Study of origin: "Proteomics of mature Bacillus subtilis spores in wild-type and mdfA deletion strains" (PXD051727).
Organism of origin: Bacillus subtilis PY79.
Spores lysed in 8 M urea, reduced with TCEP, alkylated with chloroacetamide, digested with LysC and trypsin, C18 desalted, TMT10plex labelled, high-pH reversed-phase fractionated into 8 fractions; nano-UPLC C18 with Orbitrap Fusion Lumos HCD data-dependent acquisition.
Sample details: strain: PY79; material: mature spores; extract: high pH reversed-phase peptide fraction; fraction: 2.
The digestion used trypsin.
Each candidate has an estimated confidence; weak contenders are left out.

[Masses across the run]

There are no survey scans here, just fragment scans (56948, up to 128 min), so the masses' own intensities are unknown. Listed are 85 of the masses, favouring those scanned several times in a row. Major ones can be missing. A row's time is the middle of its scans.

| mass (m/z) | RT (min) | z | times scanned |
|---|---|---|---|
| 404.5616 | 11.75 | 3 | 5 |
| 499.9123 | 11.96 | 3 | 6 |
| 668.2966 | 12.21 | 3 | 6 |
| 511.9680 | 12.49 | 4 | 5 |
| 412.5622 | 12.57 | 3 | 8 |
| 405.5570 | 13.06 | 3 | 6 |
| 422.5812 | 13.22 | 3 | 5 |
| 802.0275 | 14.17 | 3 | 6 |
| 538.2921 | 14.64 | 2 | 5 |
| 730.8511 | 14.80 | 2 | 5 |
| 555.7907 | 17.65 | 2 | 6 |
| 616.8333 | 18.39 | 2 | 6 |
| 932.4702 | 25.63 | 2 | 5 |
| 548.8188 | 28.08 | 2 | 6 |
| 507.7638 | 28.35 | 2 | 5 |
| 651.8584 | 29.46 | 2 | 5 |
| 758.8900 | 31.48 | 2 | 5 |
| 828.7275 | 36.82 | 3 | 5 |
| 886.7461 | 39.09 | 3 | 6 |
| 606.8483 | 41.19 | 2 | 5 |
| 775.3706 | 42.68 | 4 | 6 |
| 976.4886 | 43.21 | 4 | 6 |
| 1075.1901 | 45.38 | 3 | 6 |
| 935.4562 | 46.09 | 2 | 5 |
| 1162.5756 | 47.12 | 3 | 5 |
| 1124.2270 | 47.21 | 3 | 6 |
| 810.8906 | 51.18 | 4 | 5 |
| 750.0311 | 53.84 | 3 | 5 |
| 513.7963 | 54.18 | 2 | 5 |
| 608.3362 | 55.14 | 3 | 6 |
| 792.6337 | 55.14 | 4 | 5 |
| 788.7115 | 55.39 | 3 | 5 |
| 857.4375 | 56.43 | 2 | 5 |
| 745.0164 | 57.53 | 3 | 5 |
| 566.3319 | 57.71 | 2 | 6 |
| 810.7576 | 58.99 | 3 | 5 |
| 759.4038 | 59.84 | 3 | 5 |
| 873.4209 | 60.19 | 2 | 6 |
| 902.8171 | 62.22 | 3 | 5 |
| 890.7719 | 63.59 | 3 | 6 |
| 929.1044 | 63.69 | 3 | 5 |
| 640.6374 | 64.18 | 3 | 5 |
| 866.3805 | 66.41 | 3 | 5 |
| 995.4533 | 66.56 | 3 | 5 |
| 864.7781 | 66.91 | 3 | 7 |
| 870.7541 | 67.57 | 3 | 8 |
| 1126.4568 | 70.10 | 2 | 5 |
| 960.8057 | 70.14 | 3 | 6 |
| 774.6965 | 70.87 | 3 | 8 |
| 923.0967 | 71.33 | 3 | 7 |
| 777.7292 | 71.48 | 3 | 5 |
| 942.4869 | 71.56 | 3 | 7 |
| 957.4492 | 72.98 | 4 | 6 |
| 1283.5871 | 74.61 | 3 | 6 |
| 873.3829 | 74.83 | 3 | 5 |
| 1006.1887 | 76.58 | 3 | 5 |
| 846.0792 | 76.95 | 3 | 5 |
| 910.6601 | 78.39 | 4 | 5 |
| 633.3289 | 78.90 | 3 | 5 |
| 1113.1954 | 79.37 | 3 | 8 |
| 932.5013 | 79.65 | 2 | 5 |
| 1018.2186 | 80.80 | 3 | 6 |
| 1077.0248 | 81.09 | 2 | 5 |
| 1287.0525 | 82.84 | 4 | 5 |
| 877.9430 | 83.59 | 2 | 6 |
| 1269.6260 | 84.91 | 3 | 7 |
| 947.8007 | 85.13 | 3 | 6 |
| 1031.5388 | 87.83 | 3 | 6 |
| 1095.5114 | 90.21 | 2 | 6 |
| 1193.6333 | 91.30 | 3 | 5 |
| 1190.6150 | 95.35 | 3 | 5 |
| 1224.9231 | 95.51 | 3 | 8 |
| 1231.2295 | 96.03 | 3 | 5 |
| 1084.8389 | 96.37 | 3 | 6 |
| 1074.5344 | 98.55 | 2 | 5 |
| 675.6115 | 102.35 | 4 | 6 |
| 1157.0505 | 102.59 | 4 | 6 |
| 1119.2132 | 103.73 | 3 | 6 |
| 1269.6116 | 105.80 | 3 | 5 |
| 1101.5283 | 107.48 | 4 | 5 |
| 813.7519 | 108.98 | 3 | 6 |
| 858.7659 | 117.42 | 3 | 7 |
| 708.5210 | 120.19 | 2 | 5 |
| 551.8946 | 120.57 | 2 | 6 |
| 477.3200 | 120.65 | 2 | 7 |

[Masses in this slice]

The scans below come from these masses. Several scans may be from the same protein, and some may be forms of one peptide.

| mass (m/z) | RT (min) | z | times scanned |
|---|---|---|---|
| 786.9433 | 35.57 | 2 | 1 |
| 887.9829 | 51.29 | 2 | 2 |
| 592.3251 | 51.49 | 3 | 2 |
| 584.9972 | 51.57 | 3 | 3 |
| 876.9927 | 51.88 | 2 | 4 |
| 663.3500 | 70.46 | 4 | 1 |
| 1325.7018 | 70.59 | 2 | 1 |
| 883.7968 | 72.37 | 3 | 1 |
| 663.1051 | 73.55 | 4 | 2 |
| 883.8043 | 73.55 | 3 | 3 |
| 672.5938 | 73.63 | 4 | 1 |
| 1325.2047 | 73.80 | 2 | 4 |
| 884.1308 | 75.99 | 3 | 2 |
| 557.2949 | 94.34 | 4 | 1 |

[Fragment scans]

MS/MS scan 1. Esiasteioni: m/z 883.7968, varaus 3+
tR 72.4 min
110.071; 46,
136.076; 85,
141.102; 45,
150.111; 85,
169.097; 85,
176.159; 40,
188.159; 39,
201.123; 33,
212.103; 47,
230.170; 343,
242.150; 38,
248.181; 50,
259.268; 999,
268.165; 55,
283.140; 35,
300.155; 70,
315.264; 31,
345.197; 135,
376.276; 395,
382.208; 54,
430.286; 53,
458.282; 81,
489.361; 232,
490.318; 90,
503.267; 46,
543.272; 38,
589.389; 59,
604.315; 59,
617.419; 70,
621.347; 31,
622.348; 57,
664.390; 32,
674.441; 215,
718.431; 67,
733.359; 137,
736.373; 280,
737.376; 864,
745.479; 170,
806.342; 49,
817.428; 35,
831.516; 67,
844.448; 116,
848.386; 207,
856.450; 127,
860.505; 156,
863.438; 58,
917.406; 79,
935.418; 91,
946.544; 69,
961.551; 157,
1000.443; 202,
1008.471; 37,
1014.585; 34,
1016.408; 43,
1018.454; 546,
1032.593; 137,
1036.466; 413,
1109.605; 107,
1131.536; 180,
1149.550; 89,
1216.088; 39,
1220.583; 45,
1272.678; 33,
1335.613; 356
Peak assignments:
376.276	y1
489.361	y2
617.419	y3
674.441	y4
745.479	y5
503.267	b3
604.315	b4
733.359	b5
848.386	b6
935.418	b7
1036.466	b8
1149.550	b9
1220.583	b10
1335.613	b11
1014.585	y8-NH3
917.406	b7-H2O
1018.454	b8-H2O
1131.536	b9-H2O
1008.471	a8
242.150	internal AVA
300.155	internal IAD
230.170	whole tag
Proposed peptide: (+229.16)-SGETEDSTIADIAVATNAGQIK(+229.16)
Conf.: 0.90
Next best: none

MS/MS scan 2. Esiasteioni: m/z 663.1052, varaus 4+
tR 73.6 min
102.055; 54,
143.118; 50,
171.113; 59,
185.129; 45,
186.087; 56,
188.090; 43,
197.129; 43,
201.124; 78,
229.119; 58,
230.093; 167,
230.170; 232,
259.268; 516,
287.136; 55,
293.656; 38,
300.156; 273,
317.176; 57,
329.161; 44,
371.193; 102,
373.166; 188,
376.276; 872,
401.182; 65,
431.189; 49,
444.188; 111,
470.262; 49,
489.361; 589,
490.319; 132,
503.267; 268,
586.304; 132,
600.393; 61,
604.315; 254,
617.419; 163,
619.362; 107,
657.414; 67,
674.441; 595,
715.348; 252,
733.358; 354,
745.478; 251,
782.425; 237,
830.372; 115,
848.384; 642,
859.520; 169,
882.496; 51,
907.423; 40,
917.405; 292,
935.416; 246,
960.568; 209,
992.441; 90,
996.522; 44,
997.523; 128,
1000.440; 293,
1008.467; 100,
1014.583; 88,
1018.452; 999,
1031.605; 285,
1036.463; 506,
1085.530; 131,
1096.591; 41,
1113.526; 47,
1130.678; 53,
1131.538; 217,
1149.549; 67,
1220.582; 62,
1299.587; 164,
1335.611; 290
Same neutral mass as scan 1, at another charge. Shared peaks include scan 1's b9, b10, b11, y1, y2, y3, y4 and y5.
Peak assignments:
376.276	y1
489.361	y2
617.419	y3
674.441	y4
745.478	y5
859.520	y6
960.568	y7
1031.605	y8
1130.678	y9
503.267	b3
604.315	b4
733.358	b5
848.384	b6
935.416	b7
1036.463	b8
1149.549	b9
1220.582	b10
1335.611	b11
600.393	y3-NH3
657.414	y4-NH3
1014.583	y8-NH3
586.304	b4-H2O
715.348	b5-H2O
830.372	b6-H2O
917.405	b7-H2O
1018.452	b8-H2O
1131.538	b9-H2O
907.423	a7
1008.467	a8
143.118	internal AV-CO
171.113	internal AV
185.129	internal IA
186.087	internal NA
201.124	internal DI-CO
229.119	internal DI
287.136	internal ATN
300.156	internal IAD
371.193	internal ADIA
102.055	E immonium
230.170	whole tag
Proposed peptide: (+229.16)-SGETEDSTIADIAVATNAGQIK(+229.16)
Conf.: 0.99
Next best: none

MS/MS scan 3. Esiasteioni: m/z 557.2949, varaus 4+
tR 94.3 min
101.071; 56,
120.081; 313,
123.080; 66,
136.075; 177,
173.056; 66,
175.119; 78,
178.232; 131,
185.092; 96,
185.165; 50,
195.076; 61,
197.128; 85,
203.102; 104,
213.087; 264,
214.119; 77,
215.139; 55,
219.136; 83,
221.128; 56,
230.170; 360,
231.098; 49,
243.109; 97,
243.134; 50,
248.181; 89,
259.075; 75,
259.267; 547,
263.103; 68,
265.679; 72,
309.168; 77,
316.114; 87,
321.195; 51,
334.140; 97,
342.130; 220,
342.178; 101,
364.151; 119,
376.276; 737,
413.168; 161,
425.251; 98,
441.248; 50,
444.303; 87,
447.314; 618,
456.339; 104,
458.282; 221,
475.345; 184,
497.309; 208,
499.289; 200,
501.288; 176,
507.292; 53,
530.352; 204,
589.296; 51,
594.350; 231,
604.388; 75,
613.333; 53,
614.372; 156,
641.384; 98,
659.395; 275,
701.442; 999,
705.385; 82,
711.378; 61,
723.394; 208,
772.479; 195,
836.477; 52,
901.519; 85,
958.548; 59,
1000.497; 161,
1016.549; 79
Peak assignments:
376.276	y1
447.314	y2
594.350	y3
723.394	y4
836.477	y5
214.119	b2
342.178	b3
613.333	b6
530.352	y3-CH4SO
659.395	y4-CH4SO
705.385	y4-H2O
772.479	y5-CH4SO
958.548	y7-CH4SO
334.140	internal FDA
364.151	internal TFD
101.071	Q immonium
120.081	F immonium
230.170	whole tag
Proposed peptide: VNQIGTLTETFDAIEM(+15.99)AK(+229.16)
Conf.: 0.90
Next best: none

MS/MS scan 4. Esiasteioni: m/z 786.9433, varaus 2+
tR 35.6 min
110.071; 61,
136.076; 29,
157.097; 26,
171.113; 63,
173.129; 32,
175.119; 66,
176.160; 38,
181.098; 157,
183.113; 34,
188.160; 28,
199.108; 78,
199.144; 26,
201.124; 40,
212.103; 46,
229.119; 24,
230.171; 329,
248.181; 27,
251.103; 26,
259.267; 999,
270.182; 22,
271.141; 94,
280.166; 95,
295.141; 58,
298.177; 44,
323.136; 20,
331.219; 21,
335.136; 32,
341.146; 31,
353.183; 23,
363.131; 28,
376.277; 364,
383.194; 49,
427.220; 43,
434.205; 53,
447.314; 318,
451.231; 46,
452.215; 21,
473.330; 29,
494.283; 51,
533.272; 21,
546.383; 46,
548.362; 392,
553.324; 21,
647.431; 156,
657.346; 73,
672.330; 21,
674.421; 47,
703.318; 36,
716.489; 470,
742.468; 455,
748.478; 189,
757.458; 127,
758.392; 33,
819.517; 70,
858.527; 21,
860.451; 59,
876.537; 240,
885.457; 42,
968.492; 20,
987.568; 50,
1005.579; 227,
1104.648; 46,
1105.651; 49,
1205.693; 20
Peak assignments:
376.277	y1
447.314	y2
548.362	y3
647.431	y4
748.478	y5
819.517	y6
876.537	y7
1005.579	y8
1104.648	y9
1205.693	y10
157.097	b2
271.141	b3
858.527	y7-H2O
987.568	y8-H2O
451.231	b5-H2O
452.215	b5-NH3
280.166	internal PTV-H2O
298.177	internal PTV
427.220	internal PTVE
230.171	whole tag
1105.651	y9 iso1
Proposed peptide: VGNPTVEGATVTAK(+229.16)
Conf.: 0.99
Next best: none

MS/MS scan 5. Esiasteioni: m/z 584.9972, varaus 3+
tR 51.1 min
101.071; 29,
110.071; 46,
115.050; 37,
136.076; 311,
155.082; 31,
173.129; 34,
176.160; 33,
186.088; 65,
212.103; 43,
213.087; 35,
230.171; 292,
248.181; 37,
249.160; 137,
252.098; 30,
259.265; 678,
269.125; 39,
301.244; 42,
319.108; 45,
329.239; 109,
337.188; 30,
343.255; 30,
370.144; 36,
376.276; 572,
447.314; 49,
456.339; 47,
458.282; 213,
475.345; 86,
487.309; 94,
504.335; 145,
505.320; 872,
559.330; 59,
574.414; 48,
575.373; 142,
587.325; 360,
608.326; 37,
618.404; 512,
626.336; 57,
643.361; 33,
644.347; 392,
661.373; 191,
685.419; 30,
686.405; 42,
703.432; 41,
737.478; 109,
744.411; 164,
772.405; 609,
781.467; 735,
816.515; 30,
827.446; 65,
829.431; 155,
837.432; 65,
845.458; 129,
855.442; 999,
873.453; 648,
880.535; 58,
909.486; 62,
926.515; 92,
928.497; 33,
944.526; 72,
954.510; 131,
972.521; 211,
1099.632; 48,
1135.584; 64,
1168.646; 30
Peak assignments:
376.276	y1
505.320	y2
618.404	y3
781.467	y4
880.535	y5
329.239	b1
458.282	b2
587.325	b3
644.347	b4
772.405	b5
873.453	b6
972.521	b7
1135.584	b8
487.309	y2-H2O
626.336	b4-H2O
855.442	b6-H2O
954.510	b7-H2O
301.244	a1
559.330	a3
744.411	a5
845.458	a6
944.526	a7
186.088	internal GQ
101.071	Q immonium
136.076	Y immonium
230.171	whole tag
Proposed peptide: (+229.16)-VEEGQTVYIEK(+229.16)
Conf.: 0.99
Next best: none

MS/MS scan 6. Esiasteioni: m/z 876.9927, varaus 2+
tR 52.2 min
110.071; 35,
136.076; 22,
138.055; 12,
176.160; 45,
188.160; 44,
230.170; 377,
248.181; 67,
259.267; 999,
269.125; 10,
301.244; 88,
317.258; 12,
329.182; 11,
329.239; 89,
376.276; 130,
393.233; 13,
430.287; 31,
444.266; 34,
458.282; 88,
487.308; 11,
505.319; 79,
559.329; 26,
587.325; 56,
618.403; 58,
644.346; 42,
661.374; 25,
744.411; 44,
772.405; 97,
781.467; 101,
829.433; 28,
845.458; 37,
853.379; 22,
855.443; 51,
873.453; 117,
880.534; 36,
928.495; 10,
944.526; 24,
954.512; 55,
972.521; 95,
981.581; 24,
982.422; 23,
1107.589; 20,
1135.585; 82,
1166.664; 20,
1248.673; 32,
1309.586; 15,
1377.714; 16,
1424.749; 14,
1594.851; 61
The same neutral mass as scan 5, in a different charge state. Recurring here: scan 5's b6, b7, b8, y1, y2, y3, y4 and y5.
Peak assignments:
376.276	y1
505.319	y2
618.403	y3
781.467	y4
880.534	y5
981.581	y6
1166.664	y8
1424.749	y10
329.239	b1
458.282	b2
587.325	b3
644.346	b4
772.405	b5
873.453	b6
972.521	b7
1135.585	b8
1248.673	b9
1377.714	b10
487.308	y2-H2O
855.443	b6-H2O
954.512	b7-H2O
301.244	a1
430.287	a2
559.329	a3
744.411	a5
845.458	a6
944.526	a7
1107.589	a8
329.182	internal QTV
136.076	Y immonium
230.170	whole tag
Proposed peptide: (+229.16)-VEEGQTVYIEK(+229.16)
Conf.: 0.99
Next best: none

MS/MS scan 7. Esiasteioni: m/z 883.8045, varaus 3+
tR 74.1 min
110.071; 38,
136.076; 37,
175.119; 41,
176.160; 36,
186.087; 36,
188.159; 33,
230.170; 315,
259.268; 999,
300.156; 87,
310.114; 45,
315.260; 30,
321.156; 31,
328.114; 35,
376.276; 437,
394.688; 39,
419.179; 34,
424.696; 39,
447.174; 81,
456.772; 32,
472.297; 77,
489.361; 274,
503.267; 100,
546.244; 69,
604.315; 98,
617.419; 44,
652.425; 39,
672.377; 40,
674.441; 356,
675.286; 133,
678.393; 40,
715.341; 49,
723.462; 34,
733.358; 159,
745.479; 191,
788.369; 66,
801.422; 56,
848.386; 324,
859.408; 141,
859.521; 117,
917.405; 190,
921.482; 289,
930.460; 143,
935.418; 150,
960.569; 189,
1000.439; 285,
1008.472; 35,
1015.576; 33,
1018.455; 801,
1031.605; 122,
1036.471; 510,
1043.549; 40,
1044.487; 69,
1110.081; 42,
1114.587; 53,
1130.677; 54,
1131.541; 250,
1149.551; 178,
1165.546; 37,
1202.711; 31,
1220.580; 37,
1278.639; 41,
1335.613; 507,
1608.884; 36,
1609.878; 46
Same neutral mass as scan 2, at another charge. Recurring here: scan 2's y2, y3, y4, y5, y6, y7, y8 and y9.
Peak assignments:
376.276	y1
489.361	y2
617.419	y3
674.441	y4
745.479	y5
859.521	y6
960.569	y7
1031.605	y8
1130.677	y9
503.267	b3
604.315	b4
733.358	b5
848.386	b6
935.418	b7
1036.471	b8
1149.551	b9
1220.580	b10
1335.613	b11
715.341	b5-H2O
917.405	b7-H2O
1018.455	b8-H2O
1131.541	b9-H2O
1008.472	a8
186.087	internal NA
300.156	internal IAD
230.170	whole tag
Proposed peptide: (+229.16)-SGETEDSTIADIAVATNAGQIK(+229.16)
Conf.: 0.99
Next best: none

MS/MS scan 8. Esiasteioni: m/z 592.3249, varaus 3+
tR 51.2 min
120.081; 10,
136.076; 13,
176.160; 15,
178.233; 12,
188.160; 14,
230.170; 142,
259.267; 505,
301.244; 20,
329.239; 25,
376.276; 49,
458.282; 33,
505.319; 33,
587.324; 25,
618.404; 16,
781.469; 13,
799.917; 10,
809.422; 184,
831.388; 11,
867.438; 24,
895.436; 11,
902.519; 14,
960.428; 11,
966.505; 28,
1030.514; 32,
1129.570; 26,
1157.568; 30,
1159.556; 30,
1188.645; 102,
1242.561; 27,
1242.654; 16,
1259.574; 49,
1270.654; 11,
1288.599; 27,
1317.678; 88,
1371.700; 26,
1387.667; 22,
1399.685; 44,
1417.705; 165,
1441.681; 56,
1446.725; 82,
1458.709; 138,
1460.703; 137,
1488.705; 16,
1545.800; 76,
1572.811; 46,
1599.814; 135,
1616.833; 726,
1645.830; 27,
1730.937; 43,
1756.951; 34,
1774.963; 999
Peak assignments: none
Proposed peptide: none found

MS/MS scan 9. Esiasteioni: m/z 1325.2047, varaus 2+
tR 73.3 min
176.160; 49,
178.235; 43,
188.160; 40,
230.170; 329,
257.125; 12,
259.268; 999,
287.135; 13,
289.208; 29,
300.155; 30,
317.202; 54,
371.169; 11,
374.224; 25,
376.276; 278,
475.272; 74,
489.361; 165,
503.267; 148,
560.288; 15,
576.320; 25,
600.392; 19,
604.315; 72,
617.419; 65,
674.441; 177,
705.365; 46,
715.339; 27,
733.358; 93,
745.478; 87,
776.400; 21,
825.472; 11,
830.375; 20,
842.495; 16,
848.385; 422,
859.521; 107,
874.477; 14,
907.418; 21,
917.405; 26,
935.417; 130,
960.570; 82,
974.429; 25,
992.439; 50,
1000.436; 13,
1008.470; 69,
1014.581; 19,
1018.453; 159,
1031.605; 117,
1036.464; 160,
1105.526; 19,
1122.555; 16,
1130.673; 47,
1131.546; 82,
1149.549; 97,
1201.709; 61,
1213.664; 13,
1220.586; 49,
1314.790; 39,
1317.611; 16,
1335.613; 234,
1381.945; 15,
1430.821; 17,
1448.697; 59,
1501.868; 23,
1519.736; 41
The same neutral mass as scan 2, in a different charge state and at about the same time. Recurring here: that scan's y2, y3, y4, y5, y6, y7, y8 and y9.
Peak assignments:
376.276	y1
489.361	y2
617.419	y3
674.441	y4
745.478	y5
859.521	y6
960.570	y7
1031.605	y8
1130.673	y9
1201.709	y10
1314.790	y11
317.202	b1
374.224	b2
503.267	b3
604.315	b4
733.358	b5
848.385	b6
935.417	b7
1036.464	b8
1149.549	b9
1220.586	b10
1335.613	b11
1448.697	b12
1519.736	b13
600.392	y3-NH3
842.495	y6-NH3
1014.581	y8-NH3
830.375	b6-H2O
917.405	b7-H2O
1018.453	b8-H2O
1131.546	b9-H2O
1317.611	b11-H2O
289.208	a1
475.272	a3
576.320	a4
705.365	a5
907.418	a7
1008.470	a8
257.125	internal AGQ
287.135	internal ATN
300.155	internal IAD
371.169	internal NAGQ
230.170	whole tag
Proposed peptide: (+229.16)-SGETEDSTIADIAVATNAGQIK(+229.16)
Conf.: 0.99
Next best: none

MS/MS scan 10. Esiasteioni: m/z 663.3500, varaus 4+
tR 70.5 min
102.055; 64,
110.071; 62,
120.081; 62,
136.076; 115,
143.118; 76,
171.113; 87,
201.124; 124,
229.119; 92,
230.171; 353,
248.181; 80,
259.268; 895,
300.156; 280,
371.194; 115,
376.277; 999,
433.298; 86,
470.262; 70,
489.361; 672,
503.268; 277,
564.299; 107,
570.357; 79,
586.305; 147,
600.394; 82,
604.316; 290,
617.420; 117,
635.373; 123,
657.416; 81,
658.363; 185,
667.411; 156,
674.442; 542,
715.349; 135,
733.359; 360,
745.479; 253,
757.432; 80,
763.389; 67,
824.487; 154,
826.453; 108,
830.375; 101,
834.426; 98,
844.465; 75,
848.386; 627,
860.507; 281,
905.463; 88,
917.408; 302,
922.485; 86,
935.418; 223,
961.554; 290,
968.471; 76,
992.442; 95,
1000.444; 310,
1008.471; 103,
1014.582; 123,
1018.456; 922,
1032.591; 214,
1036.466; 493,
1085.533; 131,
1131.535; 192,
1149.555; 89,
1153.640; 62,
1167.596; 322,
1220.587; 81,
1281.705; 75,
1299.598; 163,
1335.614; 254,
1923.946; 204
Compared with scan 9, this peptide measures about 0.98 Da heavier. Recurring here: scan 9's b9, b10, b11, y1, y2, y3, y4 and y5. Moved by the same mass: that scan's y6 to 860.507, y7 to 961.554, y8 to 1032.591.
Peak assignments:
376.277	y1
489.361	y2
617.420	y3
674.442	y4
745.479	y5
860.507	y6
961.554	y7
1032.591	y8
1167.596	y21 2+
503.268	b3
604.316	b4
733.359	b5
848.386	b6
935.418	b7
1036.466	b8
1149.555	b9
1220.587	b10
1335.614	b11
600.394	y3-NH3
657.416	y4-NH3
1014.582	y8-H2O
586.305	b4-H2O
715.349	b5-H2O
830.375	b6-H2O
917.408	b7-H2O
1018.456	b8-H2O
1131.535	b9-H2O
1008.471	a8
143.118	internal AV-CO
171.113	internal AV
201.124	internal DI-CO
229.119	internal DI
300.156	internal IAD
371.194	internal ADIA
102.055	E immonium
230.171	whole tag
Proposed peptide: (+229.16)-SGETEDSTIADIAVATN(+0.98)AGQIK(+229.16)
Conf.: 0.99
Next best: none

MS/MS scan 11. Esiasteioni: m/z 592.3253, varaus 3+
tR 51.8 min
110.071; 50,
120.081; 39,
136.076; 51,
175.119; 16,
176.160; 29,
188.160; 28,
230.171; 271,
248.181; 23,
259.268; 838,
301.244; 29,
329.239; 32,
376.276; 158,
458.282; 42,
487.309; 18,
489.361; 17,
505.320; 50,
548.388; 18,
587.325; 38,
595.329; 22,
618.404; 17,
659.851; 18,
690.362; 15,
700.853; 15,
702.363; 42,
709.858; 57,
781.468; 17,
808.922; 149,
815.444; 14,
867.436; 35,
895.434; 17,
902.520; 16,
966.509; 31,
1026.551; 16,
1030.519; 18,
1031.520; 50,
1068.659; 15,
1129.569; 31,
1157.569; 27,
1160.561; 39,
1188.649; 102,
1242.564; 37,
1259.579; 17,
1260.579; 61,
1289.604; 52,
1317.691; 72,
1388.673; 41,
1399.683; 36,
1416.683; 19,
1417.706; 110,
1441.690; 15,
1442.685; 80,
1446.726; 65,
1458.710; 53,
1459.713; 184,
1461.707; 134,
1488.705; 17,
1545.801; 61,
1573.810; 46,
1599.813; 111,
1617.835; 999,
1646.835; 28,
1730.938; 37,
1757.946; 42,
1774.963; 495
Peak assignments: none
Proposed peptide: unknown

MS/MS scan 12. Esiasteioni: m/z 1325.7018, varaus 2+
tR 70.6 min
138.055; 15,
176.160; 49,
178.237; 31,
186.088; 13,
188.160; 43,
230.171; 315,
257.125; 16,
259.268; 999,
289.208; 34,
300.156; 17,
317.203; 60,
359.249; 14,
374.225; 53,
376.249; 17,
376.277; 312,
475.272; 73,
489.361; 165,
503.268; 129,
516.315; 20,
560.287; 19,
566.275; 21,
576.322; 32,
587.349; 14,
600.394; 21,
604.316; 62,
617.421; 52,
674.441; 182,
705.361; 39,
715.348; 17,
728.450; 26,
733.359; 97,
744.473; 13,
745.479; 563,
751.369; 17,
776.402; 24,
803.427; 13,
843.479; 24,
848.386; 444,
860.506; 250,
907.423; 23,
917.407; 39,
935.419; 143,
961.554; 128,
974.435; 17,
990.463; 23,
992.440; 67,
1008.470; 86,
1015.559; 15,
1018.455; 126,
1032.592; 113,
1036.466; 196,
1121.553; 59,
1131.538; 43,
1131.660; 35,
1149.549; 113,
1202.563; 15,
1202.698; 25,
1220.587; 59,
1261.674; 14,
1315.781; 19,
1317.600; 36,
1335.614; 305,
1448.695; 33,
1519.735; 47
The same neutral mass as scan 10, at another charge and at about the same time. Shared peaks include scan 10's y1, y2, y3, y4, y5, y6, y7 and y8.
Peak assignments:
376.277	y1
489.361	y2
617.421	y3
674.441	y4
745.479	y5
860.506	y6
961.554	y7
1032.592	y8
1131.660	y9
1202.698	y10
1315.781	y11
317.203	b1
374.225	b2
503.268	b3
604.316	b4
733.359	b5
848.386	b6
935.419	b7
1036.466	b8
1149.549	b9
1220.587	b10
1335.614	b11
1448.695	b12
1519.735	b13
359.249	y1-NH3
600.394	y3-NH3
728.450	y5-NH3
843.479	y6-NH3
1015.559	y8-NH3
715.348	b5-H2O
917.407	b7-H2O
1018.455	b8-H2O
1131.538	b9-H2O
1317.600	b11-H2O
289.208	a1
475.272	a3
576.322	a4
705.361	a5
907.423	a7
1008.470	a8
1121.553	a9
186.088	internal GQ
257.125	internal AGQ
300.156	internal IAD
230.171	whole tag
Proposed peptide: (+229.16)-SGETEDSTIADIAVATN(+0.98)AGQIK(+229.16)
Conf.: 0.99
Next best: none

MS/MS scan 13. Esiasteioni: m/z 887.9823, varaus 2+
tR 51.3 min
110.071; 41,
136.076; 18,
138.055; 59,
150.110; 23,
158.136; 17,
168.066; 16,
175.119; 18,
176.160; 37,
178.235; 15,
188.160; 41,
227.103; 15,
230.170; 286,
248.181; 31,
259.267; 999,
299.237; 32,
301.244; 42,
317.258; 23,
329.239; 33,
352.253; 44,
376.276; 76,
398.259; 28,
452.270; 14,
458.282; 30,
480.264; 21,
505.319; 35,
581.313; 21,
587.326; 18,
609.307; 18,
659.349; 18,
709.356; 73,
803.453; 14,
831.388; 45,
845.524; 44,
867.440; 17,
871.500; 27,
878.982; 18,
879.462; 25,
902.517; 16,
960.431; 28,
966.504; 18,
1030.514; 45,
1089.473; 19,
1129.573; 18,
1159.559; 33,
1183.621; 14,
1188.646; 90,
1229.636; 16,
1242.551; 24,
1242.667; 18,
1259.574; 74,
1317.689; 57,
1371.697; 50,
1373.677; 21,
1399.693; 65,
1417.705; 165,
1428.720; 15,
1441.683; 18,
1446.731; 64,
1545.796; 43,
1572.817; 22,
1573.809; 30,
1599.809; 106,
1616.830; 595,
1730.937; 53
Peak assignments:
376.276	y1
803.453	y4
902.517	y5
1188.646	y8
1317.689	y9
659.349	y9 2+
1446.731	y10
329.239	b1
458.282	b2
587.326	b3
1399.693	b10
1428.720	y10-H2O
301.244	a1
1371.697	a10
878.982	p-H2O 2+
136.076	Y immonium
230.170	whole tag
Proposed peptide: (+229.16)-VEEGQTVYIEK(+229.16) and a sodium ion in place of a proton (+21.982 Da), position not fixed by the fragments
Conf.: 0.40
Next best: none

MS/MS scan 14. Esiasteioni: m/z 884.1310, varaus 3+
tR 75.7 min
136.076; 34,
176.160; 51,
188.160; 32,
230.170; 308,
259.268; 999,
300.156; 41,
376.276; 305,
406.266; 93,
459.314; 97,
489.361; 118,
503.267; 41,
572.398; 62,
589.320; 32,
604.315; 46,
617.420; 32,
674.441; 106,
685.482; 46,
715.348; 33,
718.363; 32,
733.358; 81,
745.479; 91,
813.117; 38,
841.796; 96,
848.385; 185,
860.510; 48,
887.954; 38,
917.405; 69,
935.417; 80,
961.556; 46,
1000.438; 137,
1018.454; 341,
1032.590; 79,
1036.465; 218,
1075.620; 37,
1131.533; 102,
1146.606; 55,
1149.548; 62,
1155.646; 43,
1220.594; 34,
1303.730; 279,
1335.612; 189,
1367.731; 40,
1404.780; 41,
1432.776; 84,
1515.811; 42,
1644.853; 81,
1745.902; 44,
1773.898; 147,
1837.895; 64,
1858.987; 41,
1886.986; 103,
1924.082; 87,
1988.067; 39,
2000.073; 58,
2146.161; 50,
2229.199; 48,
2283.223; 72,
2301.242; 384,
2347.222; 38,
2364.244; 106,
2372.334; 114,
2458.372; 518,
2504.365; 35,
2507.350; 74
Same neutral mass as scan 10, at another charge, but 5 min later. Shared peaks include that scan's y1, y2, y3, y4, y5, y6, y7 and y8.
Peak assignments:
376.276	y1
489.361	y2
617.420	y3
674.441	y4
745.479	y5
860.510	y6
961.556	y7
1032.590	y8
503.267	b3
604.315	b4
733.358	b5
848.385	b6
935.417	b7
1036.465	b8
1149.548	b9
1220.594	b10
1335.612	b11
715.348	b5-H2O
917.405	b7-H2O
1018.454	b8-H2O
1131.533	b9-H2O
300.156	internal IAD
230.170	whole tag
Proposed peptide: (+229.16)-SGETEDSTIADIAVATN(+0.98)AGQIK(+229.16)
Conf.: 0.99
Next best: none

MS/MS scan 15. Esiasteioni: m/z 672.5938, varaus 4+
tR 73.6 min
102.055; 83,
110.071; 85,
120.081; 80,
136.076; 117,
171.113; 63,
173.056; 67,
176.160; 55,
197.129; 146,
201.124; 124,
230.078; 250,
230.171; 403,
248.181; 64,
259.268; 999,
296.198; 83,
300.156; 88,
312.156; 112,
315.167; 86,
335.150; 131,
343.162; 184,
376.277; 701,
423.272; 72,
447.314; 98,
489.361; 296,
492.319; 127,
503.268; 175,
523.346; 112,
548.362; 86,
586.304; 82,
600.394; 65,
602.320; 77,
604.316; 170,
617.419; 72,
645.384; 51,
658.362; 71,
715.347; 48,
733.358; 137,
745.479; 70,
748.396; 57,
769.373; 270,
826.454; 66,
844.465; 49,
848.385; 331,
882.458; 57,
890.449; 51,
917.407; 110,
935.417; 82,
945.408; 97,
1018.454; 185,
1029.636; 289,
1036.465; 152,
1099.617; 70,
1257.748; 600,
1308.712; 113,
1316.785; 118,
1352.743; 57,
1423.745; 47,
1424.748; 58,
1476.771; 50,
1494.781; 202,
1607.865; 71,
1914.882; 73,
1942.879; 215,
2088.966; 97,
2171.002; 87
Peak assignments:
376.277	y1
489.361	y2
617.419	y3
745.479	y5
826.454	y14 2+
503.268	b3
604.316	b4
733.358	b5
848.385	b6
935.417	b7
1036.465	b8
1942.879	b17
600.394	y3-NH3
586.304	b4-H2O
715.347	b5-H2O
917.407	b7-H2O
1018.454	b8-H2O
1914.882	a17
102.055	E immonium
230.171	whole tag
Proposed peptide: (+229.16)-SGETEDSTIADIAVATNAGQIK(+229.16) with a potassium ion in place of a proton (+37.956 Da) (unlocalised)
Conf.: 0.40
Next best: none

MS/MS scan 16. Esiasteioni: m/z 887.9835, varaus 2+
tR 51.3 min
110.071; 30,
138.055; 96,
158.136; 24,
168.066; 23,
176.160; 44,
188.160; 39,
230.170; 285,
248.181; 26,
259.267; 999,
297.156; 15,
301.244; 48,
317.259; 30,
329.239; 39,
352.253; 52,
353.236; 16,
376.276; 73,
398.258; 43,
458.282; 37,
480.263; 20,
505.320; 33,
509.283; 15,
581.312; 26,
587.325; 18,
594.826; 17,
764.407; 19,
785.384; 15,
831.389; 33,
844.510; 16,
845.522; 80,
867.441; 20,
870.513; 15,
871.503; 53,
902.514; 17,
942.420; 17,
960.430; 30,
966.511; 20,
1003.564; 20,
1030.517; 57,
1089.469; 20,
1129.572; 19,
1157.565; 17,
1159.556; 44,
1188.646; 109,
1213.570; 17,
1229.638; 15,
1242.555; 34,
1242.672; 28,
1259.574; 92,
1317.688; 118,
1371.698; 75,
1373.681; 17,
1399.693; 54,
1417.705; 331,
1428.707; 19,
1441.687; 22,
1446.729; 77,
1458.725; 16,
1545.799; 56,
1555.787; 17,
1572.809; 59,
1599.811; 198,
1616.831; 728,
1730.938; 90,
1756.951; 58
Peak assignments: none
Proposed peptide: no reliable match

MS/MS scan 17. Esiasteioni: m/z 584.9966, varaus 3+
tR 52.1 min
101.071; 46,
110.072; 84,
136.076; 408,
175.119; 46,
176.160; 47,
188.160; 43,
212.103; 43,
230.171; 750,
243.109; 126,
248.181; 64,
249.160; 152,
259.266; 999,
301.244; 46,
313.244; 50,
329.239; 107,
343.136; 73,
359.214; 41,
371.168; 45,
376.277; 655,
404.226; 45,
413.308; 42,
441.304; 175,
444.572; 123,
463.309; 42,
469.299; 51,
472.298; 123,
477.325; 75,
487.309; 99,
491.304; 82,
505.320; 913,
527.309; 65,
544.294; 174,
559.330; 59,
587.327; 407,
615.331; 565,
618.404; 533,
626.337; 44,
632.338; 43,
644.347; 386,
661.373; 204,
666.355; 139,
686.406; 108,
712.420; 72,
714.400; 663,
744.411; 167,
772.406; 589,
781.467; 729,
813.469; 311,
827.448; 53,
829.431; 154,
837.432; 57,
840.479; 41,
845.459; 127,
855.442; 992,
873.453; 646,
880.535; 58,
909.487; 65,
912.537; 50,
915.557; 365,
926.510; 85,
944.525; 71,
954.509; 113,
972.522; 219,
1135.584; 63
The same precursor as scan 5. The peaks in common include that scan's b6, b7, b8, y1, y2, y3, y4 and y5.
Peak assignments:
376.277	y1
505.320	y2
618.404	y3
781.467	y4
880.535	y5
329.239	b1
587.327	b3
644.347	b4
772.406	b5
873.453	b6
972.522	b7
1135.584	b8
487.309	y2-H2O
626.337	b4-H2O
855.442	b6-H2O
954.509	b7-H2O
301.244	a1
559.330	a3
744.411	a5
845.459	a6
944.525	a7
101.071	Q immonium
136.076	Y immonium
230.171	whole tag
Proposed peptide: (+229.16)-VEEGQTVYIEK(+229.16)
Conf.: 0.99
Next best: none

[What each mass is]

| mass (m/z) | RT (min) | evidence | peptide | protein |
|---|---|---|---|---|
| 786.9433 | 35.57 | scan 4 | VGNPTVEGATVTAK(+229.16) | rplU |
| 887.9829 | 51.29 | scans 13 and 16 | (+229.16)-VEEGQTVYIEK(+229.16) and a sodium ion in place of a proton (+21.982 Da), position not fixed by the fragments (only a guess) | rplU, if the peptide is right |
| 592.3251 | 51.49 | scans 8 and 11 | unlabelled | - |
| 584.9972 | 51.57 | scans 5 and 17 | (+229.16)-VEEGQTVYIEK(+229.16) | rplU |
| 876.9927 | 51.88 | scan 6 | (+229.16)-VEEGQTVYIEK(+229.16) | rplU |
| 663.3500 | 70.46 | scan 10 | (+229.16)-SGETEDSTIADIAVATN(+0.98)AGQIK(+229.16) | eno |
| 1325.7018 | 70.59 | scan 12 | (+229.16)-SGETEDSTIADIAVATN(+0.98)AGQIK(+229.16) | eno |
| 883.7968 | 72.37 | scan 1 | (+229.16)-SGETEDSTIADIAVATNAGQIK(+229.16) | eno |
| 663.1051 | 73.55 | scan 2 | (+229.16)-SGETEDSTIADIAVATNAGQIK(+229.16) | eno |
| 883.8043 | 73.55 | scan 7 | (+229.16)-SGETEDSTIADIAVATNAGQIK(+229.16) | eno |
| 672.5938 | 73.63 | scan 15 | (+229.16)-SGETEDSTIADIAVATNAGQIK(+229.16) + a potassium ion in place of a proton (+37.956 Da) (site open) (only a guess) | eno, if the peptide is right |
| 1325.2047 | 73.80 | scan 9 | (+229.16)-SGETEDSTIADIAVATNAGQIK(+229.16) | eno |
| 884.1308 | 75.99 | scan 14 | (+229.16)-SGETEDSTIADIAVATN(+0.98)AGQIK(+229.16) | eno |
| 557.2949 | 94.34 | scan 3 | VNQIGTLTETFDAIEM(+15.99)AK(+229.16) | eno |

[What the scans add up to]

- Scans 1, 2, 3, 7, 9, 10, 12 and 14: 2 peptides of Enolase (eno, P37869). These scans cover residues 340-357 and 369-390 of its 430 residues. Scan 15 may belong here too.
- Scans 4, 5, 6 and 17: 2 peptides of Large ribosomal subunit protein bL21 (rplU, P26908). These scans cover residues 14-24 and 48-61 of its 102 residues. Scan 13 may belong here too.